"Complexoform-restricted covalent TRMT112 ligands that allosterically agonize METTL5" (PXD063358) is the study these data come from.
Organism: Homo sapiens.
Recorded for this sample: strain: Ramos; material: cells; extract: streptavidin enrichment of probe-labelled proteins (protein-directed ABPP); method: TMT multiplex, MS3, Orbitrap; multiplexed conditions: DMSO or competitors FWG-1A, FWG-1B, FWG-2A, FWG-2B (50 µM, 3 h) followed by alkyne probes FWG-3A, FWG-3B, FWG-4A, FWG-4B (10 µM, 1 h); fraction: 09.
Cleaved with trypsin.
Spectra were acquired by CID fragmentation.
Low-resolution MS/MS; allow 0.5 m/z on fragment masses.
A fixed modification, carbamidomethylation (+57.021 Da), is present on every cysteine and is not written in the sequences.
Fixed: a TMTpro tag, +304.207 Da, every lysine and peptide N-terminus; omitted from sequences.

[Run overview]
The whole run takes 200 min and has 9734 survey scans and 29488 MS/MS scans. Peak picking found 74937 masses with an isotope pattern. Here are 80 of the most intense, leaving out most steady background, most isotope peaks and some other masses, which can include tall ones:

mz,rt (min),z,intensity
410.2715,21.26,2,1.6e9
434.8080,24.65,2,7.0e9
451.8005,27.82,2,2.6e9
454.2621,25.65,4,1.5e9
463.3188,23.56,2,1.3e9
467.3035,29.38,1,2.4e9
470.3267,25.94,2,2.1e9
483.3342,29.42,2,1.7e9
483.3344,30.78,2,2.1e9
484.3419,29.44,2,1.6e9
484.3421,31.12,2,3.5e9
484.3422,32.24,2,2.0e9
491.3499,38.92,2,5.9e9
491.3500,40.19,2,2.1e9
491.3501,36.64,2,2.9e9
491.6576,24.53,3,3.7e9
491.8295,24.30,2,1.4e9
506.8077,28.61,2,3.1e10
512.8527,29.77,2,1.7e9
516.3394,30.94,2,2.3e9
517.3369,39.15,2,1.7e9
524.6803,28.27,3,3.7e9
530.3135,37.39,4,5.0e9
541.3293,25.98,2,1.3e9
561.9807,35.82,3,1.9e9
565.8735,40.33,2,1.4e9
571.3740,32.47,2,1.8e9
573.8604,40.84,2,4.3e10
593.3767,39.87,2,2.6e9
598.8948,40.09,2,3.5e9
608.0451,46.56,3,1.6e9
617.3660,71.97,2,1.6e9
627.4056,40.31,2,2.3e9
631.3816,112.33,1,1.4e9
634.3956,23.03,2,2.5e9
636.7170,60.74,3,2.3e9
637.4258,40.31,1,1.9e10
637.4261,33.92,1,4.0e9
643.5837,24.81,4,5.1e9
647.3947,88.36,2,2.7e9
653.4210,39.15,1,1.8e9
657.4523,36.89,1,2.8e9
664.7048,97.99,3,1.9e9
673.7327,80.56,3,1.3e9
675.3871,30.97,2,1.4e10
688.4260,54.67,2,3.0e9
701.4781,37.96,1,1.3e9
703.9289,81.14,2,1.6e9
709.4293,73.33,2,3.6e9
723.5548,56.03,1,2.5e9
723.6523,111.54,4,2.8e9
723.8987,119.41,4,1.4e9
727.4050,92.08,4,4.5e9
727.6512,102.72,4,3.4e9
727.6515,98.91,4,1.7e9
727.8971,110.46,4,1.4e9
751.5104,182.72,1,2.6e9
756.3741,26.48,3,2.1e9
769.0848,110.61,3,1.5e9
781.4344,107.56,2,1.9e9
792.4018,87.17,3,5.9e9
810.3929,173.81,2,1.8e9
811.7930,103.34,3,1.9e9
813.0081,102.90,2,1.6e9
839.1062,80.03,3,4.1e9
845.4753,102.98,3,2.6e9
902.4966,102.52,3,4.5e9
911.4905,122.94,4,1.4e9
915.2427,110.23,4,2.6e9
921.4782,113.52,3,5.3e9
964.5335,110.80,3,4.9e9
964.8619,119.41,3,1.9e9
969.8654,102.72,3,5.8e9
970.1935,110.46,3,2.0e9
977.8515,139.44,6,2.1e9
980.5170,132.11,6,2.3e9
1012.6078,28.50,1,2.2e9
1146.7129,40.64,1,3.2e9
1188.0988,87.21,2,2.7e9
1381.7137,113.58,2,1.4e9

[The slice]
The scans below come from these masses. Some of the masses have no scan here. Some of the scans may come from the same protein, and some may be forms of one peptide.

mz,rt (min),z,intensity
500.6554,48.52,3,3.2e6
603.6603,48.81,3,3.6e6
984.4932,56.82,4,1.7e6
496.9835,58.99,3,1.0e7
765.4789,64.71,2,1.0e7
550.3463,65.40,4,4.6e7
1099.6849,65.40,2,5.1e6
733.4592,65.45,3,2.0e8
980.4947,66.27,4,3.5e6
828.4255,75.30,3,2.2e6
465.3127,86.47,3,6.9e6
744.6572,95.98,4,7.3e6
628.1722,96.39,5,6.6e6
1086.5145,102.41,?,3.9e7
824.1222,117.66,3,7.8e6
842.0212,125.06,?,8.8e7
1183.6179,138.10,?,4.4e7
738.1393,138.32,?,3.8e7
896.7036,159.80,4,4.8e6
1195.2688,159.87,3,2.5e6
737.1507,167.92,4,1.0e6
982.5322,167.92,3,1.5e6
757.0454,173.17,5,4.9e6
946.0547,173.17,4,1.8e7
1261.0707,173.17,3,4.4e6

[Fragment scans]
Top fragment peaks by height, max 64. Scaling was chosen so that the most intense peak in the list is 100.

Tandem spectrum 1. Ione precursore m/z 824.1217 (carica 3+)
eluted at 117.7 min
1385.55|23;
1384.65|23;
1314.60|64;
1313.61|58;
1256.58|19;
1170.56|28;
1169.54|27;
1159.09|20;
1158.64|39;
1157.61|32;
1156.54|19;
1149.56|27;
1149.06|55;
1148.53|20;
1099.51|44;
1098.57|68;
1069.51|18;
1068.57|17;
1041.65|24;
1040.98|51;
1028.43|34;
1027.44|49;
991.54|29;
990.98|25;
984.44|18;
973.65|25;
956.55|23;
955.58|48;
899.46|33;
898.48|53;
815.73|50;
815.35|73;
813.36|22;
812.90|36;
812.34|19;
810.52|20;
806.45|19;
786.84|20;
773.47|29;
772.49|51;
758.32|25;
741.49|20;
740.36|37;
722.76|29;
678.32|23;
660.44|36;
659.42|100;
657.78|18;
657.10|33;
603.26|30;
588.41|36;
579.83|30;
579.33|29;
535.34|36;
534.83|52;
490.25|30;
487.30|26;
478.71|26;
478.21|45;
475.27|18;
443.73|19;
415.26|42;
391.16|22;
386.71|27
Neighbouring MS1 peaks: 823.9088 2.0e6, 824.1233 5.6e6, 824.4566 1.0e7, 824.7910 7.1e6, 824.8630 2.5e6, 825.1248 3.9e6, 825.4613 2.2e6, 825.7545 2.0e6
Peak assignments:
391.16  y3
490.25  y4
603.26  y5
740.36  y6
898.48  y8
1027.44  y9
1098.57  y10
1169.54  y11
1256.58  y12
1313.61  y13
657.10  y13²⁺
1384.65  y14
475.27  b2
588.41  b3
659.42  b4
772.49  b5
973.65  b8
487.30  b8²⁺
1157.61  b10
786.84  b15²⁺
991.54  b19²⁺
1040.98  b20²⁺
1149.06  b22²⁺
812.34  y17-H2O²⁺
955.58  b8-H2O
1068.57  b9-H2O
660.44  b4+i
741.49  y6+i
773.47  b5+i
899.46  y8+i
956.55  b8-H2O+i
1028.43  y9+i
1099.51  y10+i
1385.55  y14+i
Putative peptide: AVLALGGSLAGSAAEASHLVTDR
Chance of being right: 0.99
Runners-up: none in contention

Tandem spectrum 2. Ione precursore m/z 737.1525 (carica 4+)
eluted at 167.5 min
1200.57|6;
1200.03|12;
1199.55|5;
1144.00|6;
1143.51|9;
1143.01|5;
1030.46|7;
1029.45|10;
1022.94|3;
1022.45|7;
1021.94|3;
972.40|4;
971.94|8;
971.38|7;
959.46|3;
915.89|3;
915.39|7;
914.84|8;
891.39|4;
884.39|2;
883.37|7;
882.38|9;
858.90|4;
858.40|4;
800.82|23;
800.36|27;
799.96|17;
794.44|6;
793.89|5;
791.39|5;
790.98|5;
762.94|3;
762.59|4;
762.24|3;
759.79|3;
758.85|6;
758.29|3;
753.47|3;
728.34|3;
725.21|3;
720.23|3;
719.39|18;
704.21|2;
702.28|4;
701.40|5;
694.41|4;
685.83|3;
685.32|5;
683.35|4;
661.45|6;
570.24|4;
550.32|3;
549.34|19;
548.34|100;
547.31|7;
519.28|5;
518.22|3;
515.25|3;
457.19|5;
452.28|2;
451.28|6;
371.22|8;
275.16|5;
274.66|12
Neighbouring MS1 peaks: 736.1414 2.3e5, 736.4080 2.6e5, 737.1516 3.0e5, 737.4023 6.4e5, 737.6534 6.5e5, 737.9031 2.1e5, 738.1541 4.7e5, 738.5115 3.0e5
Peak assignments:
451.28  y1
548.34  y2
274.66  y2²⁺
661.45  y3
753.47  b4
882.38  b5
1029.45  b6
914.84  b13²⁺
1143.51  b17²⁺
1200.03  b18²⁺
549.34  y2+i
883.37  b5+i
1030.46  b6+i
Putative peptide: TM[Oxidation]SIEFPEM[Oxidation]LAEIITNQIPK
Chance of being right: 0.90
Runners-up: none in contention

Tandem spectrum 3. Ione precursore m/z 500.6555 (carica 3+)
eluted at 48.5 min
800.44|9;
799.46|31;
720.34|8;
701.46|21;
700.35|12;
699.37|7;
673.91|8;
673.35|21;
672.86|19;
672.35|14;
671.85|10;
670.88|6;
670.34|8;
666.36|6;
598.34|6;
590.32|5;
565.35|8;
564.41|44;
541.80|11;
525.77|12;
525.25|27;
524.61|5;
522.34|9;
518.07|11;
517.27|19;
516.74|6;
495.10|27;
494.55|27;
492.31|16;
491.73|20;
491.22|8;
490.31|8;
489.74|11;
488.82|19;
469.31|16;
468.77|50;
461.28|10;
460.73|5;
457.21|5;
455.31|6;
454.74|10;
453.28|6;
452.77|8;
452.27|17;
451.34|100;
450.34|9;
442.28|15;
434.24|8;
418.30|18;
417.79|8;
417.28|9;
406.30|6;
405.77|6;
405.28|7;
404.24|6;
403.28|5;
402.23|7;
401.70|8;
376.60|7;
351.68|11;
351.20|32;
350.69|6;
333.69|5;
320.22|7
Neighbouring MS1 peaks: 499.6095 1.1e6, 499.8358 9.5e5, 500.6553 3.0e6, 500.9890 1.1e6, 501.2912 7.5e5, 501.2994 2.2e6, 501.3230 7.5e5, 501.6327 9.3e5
Peak assignments:
451.34  y1
564.41  y2
701.46  y3
541.80  y7²⁺
418.30  b1
700.35  b4
799.46  b5
468.77  b6²⁺
525.25  b7²⁺
351.20  b4²⁺ or y3²⁺
452.27  y1+i
565.35  y2+i
Putative peptide: IPQGVHLK
Chance of being right: 0.99
Runners-up: none in contention

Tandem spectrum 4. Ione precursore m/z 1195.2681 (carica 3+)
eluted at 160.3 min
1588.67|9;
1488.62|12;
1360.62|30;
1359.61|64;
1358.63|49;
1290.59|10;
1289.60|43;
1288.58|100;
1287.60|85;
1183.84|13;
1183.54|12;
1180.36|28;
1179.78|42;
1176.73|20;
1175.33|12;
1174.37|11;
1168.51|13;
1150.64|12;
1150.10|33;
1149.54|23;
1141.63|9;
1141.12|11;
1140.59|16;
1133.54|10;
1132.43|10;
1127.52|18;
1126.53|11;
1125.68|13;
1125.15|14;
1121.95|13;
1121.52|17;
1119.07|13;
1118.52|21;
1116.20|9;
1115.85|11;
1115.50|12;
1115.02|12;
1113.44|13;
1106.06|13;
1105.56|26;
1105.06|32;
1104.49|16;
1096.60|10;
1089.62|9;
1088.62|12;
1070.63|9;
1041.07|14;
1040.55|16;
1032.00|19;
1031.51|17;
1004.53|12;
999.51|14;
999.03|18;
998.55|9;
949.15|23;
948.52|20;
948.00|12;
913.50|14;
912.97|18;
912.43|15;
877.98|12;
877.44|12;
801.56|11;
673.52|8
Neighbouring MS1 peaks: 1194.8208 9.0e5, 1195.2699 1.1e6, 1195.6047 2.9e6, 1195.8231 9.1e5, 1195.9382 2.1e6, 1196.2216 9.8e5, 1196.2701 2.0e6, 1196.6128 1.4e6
Peak assignments:
1004.53  y8
1287.60  y11
1358.63  y12
1588.67  y14
1175.33  y22²⁺
673.52  b4
801.56  b6
1088.62  b9
912.43  b16²⁺
948.00  b17²⁺
998.55  b18²⁺
1115.50  y9-H2O
1070.63  b9-H2O
1089.62  b9+i
Putative peptide: ALALGASTVM[Oxidation]M[Oxidation]GSLLAATTEAPGEYFFSDGIR
Chance of being right: 0.90
Runners-up: none in contention

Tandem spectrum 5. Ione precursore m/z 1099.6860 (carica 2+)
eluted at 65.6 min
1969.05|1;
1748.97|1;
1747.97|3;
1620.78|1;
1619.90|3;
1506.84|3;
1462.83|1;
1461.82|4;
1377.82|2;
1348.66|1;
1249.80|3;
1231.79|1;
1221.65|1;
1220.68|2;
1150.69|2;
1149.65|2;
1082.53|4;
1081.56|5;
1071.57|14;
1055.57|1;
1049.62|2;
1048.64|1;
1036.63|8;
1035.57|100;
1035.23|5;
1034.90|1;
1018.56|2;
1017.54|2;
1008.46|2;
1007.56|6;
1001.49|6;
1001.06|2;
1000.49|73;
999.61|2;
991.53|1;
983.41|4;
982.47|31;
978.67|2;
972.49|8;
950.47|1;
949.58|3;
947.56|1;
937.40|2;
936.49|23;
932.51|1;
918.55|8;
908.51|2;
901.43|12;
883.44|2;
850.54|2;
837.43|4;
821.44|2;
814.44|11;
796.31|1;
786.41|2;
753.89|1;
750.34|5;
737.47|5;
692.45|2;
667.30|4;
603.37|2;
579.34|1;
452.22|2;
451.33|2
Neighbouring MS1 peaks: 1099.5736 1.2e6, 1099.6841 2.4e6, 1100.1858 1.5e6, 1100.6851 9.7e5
Peak assignments:
451.33  y1
579.34  y2
692.45  y3
821.44  y4
949.58  y5
1220.68  y8
1461.82  y10
737.47  b1
850.54  b2
978.67  b3
1049.62  b4
1150.69  b5
1249.80  b6
1377.82  b7
1506.84  b8
1619.90  b9
1747.97  b10
1231.79  b6-H2O
950.47  y5+i
1221.65  y8+i
1462.83  y10+i
1620.78  b9+i
1748.97  b10+i
Putative peptide: KLQATVQELQK
Chance of being right: 0.90
Runners-up: none in contention

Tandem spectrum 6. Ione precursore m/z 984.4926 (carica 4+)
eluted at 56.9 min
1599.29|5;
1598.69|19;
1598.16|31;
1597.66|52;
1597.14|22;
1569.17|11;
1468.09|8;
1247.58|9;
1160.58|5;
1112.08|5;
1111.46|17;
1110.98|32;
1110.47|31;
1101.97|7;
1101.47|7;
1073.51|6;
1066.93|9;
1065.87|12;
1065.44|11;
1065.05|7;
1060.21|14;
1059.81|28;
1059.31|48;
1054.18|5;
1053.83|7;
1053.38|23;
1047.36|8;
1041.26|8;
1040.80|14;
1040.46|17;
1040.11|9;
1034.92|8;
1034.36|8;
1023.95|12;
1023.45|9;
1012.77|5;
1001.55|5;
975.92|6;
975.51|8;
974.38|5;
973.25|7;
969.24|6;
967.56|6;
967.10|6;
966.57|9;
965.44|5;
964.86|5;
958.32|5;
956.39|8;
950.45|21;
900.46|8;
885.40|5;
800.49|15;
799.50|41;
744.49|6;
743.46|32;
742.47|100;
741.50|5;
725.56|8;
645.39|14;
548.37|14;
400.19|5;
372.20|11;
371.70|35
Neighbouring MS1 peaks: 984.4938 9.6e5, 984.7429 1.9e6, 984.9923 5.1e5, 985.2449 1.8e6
Peak assignments:
548.37  y2
645.39  y3
742.47  y4
371.70  y4²⁺
799.50  y5
400.19  y5²⁺
900.46  y6
1001.55  y7
1073.51  b7
1160.58  b8
1247.58  b9
1023.95  b16²⁺
1110.98  b18²⁺
1569.17  b28²⁺
1597.66  b29²⁺
725.56  y4-NH3
743.46  y4+i
800.49  y5+i
Putative peptide: TVFSNGYSSPSM[Oxidation]RPDVSSPPSSSSTATTGPPPK
Chance of being right: 0.90
Runners-up: none in contention

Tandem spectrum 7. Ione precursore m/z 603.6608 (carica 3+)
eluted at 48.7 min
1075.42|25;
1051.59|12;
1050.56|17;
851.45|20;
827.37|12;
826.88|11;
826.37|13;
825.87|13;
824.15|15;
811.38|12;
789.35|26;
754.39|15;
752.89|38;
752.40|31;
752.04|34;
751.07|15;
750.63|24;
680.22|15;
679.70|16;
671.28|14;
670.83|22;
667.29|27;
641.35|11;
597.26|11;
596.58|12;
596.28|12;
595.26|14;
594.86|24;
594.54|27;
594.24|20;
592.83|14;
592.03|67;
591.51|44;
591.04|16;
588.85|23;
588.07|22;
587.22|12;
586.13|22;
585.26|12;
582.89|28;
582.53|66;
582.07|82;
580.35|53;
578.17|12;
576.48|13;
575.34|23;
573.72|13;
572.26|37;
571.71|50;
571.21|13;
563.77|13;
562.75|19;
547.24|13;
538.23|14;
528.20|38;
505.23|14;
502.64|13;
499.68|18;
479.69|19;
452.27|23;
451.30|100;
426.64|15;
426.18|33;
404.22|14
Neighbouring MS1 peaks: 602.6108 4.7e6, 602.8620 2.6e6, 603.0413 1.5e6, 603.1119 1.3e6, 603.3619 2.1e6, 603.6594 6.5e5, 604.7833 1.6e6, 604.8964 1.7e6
Peak assignments:
451.30  y1
580.35  y2
667.29  y3
754.39  y4
811.38  y5
479.69  y6²⁺
851.45  b5
426.18  b5²⁺
499.68  b6²⁺
528.20  b7²⁺
571.71  b8²⁺
452.27  y1+i
Putative peptide: TIANM[Oxidation]FGSSEK
Chance of being right: 0.99
Runners-up: none in contention

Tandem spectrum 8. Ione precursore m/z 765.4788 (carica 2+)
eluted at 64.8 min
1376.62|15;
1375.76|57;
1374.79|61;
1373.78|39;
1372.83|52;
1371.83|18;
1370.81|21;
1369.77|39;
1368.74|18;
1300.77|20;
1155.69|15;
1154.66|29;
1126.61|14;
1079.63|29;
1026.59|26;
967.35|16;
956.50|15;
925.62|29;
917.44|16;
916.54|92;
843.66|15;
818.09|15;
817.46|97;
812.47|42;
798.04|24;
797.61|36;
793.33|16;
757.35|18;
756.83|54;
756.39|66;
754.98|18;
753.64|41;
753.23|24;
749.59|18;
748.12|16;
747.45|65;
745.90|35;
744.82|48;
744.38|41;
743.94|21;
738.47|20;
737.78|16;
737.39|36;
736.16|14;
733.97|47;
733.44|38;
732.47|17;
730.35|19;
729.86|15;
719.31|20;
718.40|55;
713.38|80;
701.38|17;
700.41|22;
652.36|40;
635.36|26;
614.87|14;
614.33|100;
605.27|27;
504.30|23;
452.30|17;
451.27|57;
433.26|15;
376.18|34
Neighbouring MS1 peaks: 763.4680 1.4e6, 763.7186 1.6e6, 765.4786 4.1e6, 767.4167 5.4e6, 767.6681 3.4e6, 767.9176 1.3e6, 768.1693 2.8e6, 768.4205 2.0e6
Peak assignments:
451.27  y1
614.33  y2
713.38  y3
812.47  y4
925.62  y5
1026.59  y6
1154.66  y8
376.18  b1
433.26  b2
504.30  b3
605.27  b4
718.40  b5
817.46  b6
916.54  b7
1079.63  b8
700.41  b5-H2O
756.39  precursor-H2O²⁺
452.30  y1+i
719.31  b5+i
917.44  b7+i
1155.69  y8+i
Putative peptide: AGATLVVYK
Chance of being right: 0.99
Runners-up: none in contention

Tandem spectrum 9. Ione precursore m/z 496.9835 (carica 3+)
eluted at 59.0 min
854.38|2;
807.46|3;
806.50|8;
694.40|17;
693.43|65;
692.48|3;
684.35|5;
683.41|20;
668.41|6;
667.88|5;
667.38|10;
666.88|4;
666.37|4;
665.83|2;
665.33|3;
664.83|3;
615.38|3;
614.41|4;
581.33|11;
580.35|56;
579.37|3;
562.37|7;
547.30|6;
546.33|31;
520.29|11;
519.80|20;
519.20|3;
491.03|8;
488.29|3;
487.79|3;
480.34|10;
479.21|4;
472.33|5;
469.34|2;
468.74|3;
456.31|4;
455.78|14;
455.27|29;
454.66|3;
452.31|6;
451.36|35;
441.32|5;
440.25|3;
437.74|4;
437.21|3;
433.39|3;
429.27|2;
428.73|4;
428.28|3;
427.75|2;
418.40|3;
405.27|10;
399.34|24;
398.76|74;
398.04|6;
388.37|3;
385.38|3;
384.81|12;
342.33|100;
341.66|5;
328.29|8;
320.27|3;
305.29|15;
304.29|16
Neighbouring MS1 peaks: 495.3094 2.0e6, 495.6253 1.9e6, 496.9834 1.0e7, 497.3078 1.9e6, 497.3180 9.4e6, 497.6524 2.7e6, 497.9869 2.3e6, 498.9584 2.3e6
Peak assignments:
451.36  y1
580.35  y2
693.43  y3
806.50  y4
472.33  y5²⁺
546.33  b2
683.41  b3
342.33  b3²⁺
398.76  b4²⁺
455.27  b5²⁺
519.80  b6²⁺
562.37  y2-H2O
666.37  b3-NH3
491.03  precursor-H2O³⁺
452.31  y1+i
547.30  b2+i
581.33  y2+i
684.35  b3+i
694.40  y3+i
807.46  y4+i
Putative peptide: LQHLLEK
Chance of being right: 0.99
Runners-up: none in contention

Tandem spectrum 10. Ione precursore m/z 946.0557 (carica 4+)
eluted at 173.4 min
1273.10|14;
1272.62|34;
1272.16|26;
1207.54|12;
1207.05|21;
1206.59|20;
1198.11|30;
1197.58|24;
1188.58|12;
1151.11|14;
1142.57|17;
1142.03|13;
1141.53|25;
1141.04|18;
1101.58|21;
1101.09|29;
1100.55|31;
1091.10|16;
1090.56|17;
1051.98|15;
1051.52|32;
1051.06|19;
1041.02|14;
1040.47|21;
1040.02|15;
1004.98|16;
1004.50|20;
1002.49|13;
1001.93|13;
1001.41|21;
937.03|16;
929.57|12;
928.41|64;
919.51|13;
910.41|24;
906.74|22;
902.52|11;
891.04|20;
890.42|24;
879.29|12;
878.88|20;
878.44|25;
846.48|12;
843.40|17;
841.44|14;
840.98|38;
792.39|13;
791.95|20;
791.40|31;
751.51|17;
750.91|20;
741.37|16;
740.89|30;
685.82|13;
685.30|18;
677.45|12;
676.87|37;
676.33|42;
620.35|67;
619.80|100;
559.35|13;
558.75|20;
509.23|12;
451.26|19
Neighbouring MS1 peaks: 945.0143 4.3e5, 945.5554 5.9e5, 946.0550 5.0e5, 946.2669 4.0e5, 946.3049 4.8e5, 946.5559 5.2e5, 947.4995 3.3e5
Peak assignments:
451.26  y1
619.80  y5²⁺
676.33  y6²⁺
791.40  y8²⁺
840.98  y9²⁺
1090.56  y14²⁺
1198.11  y16²⁺
1051.52  b19²⁺
1100.55  b20²⁺
1151.11  b21²⁺
1272.62  b23²⁺
1141.53  y4 or y15²⁺
Putative peptide: TALLDAAGVASLLTTAEVVVTEIPKEEK
Chance of being right: 0.90
Runners-up: none in contention

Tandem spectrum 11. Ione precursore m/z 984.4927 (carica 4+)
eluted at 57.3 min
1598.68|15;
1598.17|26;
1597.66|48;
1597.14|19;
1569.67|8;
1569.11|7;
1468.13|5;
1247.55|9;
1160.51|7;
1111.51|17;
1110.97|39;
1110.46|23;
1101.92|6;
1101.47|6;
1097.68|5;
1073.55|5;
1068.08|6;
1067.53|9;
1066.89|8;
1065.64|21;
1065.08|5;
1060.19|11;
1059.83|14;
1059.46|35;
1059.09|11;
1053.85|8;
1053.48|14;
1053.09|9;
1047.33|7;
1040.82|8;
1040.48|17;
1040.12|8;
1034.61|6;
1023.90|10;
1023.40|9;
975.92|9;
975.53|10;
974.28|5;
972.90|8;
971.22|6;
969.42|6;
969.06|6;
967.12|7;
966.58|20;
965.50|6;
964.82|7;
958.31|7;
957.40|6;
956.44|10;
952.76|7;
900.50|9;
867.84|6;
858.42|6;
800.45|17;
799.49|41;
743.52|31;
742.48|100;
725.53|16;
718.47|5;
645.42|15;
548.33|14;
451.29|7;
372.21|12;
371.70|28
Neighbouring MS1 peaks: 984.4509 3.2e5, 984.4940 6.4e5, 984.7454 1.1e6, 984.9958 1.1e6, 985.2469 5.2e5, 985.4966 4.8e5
Same precursor as scan 6 and at about the same time. The peaks in common include that scan's b28²⁺, b29²⁺, y2, y3, y4, y4²⁺, y5 and y6.
Peak assignments:
451.29  y1
548.33  y2
645.42  y3
742.48  y4
371.70  y4²⁺
799.49  y5
900.50  y6
1073.55  b7
1160.51  b8
1247.55  b9
867.84  b13²⁺
974.28  b15²⁺
1023.90  b16²⁺
1066.89  b17²⁺
1110.97  b18²⁺
1569.11  b28²⁺
1597.66  b29²⁺
725.53  y4-NH3
743.52  y4+i
800.45  y5+i
Putative peptide: TVFSNGYSSPSM[Oxidation]RPDVSSPPSSSSTATTGPPPK
Chance of being right: 0.99
Runners-up: none in contention

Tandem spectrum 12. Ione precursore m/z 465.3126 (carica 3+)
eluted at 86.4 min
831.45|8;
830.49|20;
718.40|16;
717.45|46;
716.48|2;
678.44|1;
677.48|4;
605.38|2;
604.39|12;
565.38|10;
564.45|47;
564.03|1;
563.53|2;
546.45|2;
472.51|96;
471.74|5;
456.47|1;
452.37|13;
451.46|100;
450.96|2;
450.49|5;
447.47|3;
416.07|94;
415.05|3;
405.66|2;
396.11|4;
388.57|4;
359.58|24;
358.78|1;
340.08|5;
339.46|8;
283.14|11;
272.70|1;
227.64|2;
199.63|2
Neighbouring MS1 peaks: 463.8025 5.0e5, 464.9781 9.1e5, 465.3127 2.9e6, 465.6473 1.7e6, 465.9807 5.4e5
Peak assignments:
451.46  y1
564.45  y2
283.14  y2²⁺
677.48  y3
339.46  y3²⁺
604.39  b3
717.45  b4
359.58  b4²⁺
830.49  b5
416.07  b5²⁺
472.51  b6²⁺
452.37  y1+i
565.38  y2+i
605.38  b3+i
678.44  y3+i
718.40  b4+i
831.45  b5+i
Putative peptide: EAVLLLK
Chance of being right: 0.75
Runners-up: IGIEIIK (0.10); something else (0.15)
More than one sequence is compatible with the scan.

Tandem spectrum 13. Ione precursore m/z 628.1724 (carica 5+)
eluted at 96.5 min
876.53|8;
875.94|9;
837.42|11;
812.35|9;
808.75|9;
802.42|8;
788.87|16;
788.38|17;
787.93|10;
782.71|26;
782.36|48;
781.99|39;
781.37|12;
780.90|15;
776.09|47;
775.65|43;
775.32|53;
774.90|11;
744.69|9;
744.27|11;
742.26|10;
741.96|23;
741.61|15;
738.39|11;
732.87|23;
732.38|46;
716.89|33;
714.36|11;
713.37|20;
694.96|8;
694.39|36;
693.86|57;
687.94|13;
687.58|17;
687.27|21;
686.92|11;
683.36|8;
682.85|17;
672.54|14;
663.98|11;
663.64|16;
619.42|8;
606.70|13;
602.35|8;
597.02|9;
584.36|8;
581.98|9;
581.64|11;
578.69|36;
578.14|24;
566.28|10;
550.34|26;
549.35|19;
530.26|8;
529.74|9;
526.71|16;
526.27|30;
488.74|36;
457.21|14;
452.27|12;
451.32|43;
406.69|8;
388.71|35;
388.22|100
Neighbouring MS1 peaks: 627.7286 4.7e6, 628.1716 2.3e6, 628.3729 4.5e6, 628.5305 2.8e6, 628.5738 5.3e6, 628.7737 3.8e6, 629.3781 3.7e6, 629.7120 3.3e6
Peak assignments:
451.32  y1
550.34  y2
775.32  y4
388.22  y4²⁺
693.86  y10²⁺
780.90  y12²⁺
837.42  y13²⁺
732.38  b8²⁺
875.94  b11²⁺
452.27  y1+i
Putative peptide: IKDNGDLVLSSPSNVTLPQVK
Chance of being right: 0.90
Runners-up: none in contention

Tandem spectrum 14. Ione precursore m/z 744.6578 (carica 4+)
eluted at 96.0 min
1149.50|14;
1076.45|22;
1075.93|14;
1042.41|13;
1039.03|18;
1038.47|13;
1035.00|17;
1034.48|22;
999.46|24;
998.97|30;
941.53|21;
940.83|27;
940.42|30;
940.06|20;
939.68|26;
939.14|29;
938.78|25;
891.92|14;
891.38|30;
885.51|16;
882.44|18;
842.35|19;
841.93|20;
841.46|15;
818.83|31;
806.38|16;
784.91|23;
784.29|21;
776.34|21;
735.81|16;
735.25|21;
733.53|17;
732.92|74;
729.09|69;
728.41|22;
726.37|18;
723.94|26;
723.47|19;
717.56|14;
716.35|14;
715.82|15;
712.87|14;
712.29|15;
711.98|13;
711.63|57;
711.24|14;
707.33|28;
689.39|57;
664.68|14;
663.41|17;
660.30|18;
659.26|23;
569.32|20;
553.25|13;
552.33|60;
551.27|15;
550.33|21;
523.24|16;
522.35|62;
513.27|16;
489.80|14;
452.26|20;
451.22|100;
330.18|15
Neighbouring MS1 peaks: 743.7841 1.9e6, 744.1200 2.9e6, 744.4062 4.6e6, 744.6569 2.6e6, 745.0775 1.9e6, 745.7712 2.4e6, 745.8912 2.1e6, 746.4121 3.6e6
Peak assignments:
451.22  y1
522.35  y2
659.26  y3
806.38  y4
569.32  b5²⁺
707.33  b7²⁺
998.97  b12²⁺
1034.48  y15²⁺ or b13²⁺
452.26  y1+i
523.24  y2+i
Putative peptide: KVATEFESFSFDATFHAK as its M+1 isotope
Chance of being right: 0.99
Runners-up: none in contention

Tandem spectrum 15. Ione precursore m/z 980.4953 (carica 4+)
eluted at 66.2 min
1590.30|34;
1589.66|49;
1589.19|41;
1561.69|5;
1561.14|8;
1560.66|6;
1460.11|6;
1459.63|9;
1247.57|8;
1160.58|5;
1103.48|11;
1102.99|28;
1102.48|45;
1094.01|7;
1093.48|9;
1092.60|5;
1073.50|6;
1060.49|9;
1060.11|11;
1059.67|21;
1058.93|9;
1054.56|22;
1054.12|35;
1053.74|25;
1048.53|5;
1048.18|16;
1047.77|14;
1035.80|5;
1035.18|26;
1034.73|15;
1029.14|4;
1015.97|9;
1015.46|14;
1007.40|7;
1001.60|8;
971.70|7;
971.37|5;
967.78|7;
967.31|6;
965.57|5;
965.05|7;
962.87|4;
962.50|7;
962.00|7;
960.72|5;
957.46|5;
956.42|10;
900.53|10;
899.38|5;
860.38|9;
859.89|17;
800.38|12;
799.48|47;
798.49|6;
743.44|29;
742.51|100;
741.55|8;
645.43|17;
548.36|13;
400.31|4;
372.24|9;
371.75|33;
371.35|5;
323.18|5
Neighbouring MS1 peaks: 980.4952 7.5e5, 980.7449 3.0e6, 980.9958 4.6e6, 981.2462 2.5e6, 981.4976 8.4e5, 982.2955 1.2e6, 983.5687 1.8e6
Compared with scan 6, this peptide measures about 15.99 Da lighter. Recurring here: scan 6's y2, y3, y4, y4²⁺, y5, y5²⁺, y6 and y7. Moved by the same mass, divided by the ion's charge: scan 6's b16²⁺ to 1015.46, b28²⁺ to 1561.14, b29²⁺ to 1589.66.
Peak assignments:
548.36  y2
645.43  y3
323.18  y3²⁺
742.51  y4
371.75  y4²⁺
799.48  y5
400.31  y5²⁺
900.53  y6
1001.60  y7
1073.50  b7
1160.58  b8
1247.57  b9
859.89  b13²⁺
1015.46  b16²⁺
1058.93  b17²⁺
1102.48  b18²⁺
1459.63  b26²⁺
1561.14  b28²⁺
1589.66  b29²⁺
1093.48  b18-H2O²⁺
743.44  y4+i
800.38  y5+i
Putative peptide: TVFSNGYSSPSMRPDVSSPPSSSSTATTGPPPK
Chance of being right: 0.90
Runners-up: none in contention

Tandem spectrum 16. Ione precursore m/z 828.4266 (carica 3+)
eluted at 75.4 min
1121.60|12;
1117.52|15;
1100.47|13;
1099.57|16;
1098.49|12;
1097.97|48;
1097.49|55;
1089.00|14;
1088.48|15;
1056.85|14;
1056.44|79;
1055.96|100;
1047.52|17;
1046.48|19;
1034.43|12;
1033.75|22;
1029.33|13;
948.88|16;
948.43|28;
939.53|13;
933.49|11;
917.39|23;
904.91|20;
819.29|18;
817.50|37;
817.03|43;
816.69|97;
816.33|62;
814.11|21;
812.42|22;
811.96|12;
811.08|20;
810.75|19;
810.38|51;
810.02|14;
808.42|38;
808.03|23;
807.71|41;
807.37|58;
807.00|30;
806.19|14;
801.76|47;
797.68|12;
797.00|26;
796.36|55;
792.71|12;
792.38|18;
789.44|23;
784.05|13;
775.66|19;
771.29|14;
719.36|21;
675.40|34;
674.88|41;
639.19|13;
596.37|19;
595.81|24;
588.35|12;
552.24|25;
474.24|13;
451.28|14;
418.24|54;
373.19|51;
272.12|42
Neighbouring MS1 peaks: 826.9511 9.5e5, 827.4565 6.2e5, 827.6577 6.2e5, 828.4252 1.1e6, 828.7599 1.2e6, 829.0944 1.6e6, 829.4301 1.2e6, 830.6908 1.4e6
Peak assignments:
272.12  y2
373.19  y3
474.24  y4
588.35  y5
675.40  y6
789.44  y7
917.39  y8
1046.48  y9
1117.52  y10
1033.75  y20²⁺
418.24  b1
933.49  b6
1121.60  b8
719.36  b12²⁺
784.05  b13²⁺
904.91  b15²⁺
948.43  b16²⁺
1055.96  b18²⁺
771.29  y7-H2O
1029.33  y9-NH3
674.88  b11-H2O²⁺
939.53  b16-H2O²⁺
1097.49  b19-H2O²⁺
Putative peptide: IPISAFSTSSAAEQNSNTTPR
Chance of being right: 0.99
Runners-up: none in contention

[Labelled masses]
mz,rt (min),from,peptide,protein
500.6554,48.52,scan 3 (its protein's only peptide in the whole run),IPQGVHLK,THAP9 (rests on one peptide)
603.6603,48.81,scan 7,TIANM[Oxidation]FGSSEK,HELLS
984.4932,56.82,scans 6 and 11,TVFSNGYSSPSM[Oxidation]RPDVSSPPSSSSTATTGPPPK,NR3C1
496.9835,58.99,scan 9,LQHLLEK,HELLS
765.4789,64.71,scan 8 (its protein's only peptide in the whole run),AGATLVVYK,FBXO42 (rests on one peptide)
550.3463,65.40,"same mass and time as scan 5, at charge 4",KLQATVQELQK,CORO1A
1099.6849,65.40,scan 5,KLQATVQELQK,CORO1A
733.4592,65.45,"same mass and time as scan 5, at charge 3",KLQATVQELQK,CORO1A
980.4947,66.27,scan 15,TVFSNGYSSPSMRPDVSSPPSSSSTATTGPPPK,NR3C1
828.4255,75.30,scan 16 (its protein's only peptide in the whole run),IPISAFSTSSAAEQNSNTTPR,ATF7IP (rests on one peptide)
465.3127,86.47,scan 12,EAVLLLK (uncertain),"RPL4, if the peptide is right"
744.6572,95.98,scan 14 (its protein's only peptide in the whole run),KVATEFESFSFDATFHAK as its M+1 isotope,CASP3 (rests on one peptide)
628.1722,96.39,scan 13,IKDNGDLVLSSPSNVTLPQVK,NR3C1
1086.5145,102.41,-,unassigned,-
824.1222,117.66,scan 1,AVLALGGSLAGSAAEASHLVTDR,MDC1
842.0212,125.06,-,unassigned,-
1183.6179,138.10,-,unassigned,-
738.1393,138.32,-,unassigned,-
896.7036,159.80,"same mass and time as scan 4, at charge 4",ALALGASTVM[Oxidation]M[Oxidation]GSLLAATTEAPGEYFFSDGIR,IMPDH2
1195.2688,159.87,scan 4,ALALGASTVM[Oxidation]M[Oxidation]GSLLAATTEAPGEYFFSDGIR,IMPDH2
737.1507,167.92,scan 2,TM[Oxidation]SIEFPEM[Oxidation]LAEIITNQIPK,NR3C1
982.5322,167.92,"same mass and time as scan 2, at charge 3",TM[Oxidation]SIEFPEM[Oxidation]LAEIITNQIPK,NR3C1
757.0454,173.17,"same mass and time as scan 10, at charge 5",TALLDAAGVASLLTTAEVVVTEIPKEEK,HSPD1
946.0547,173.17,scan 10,TALLDAAGVASLLTTAEVVVTEIPKEEK,HSPD1
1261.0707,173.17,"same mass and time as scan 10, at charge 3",TALLDAAGVASLLTTAEVVVTEIPKEEK,HSPD1

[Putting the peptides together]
- Scans 2, 6, 11, 13 and 15: 3 peptides of Glucocorticoid receptor (NR3C1, P04150). These scans cover residues 257-277, 387-419 and 744-763 of its 777 residues.
- Scans 7 and 9: 2 peptides of Lymphoid-specific helicase (HELLS, Q9NRZ9). These scans cover residues 68-74 and 487-497 of its 838 residues.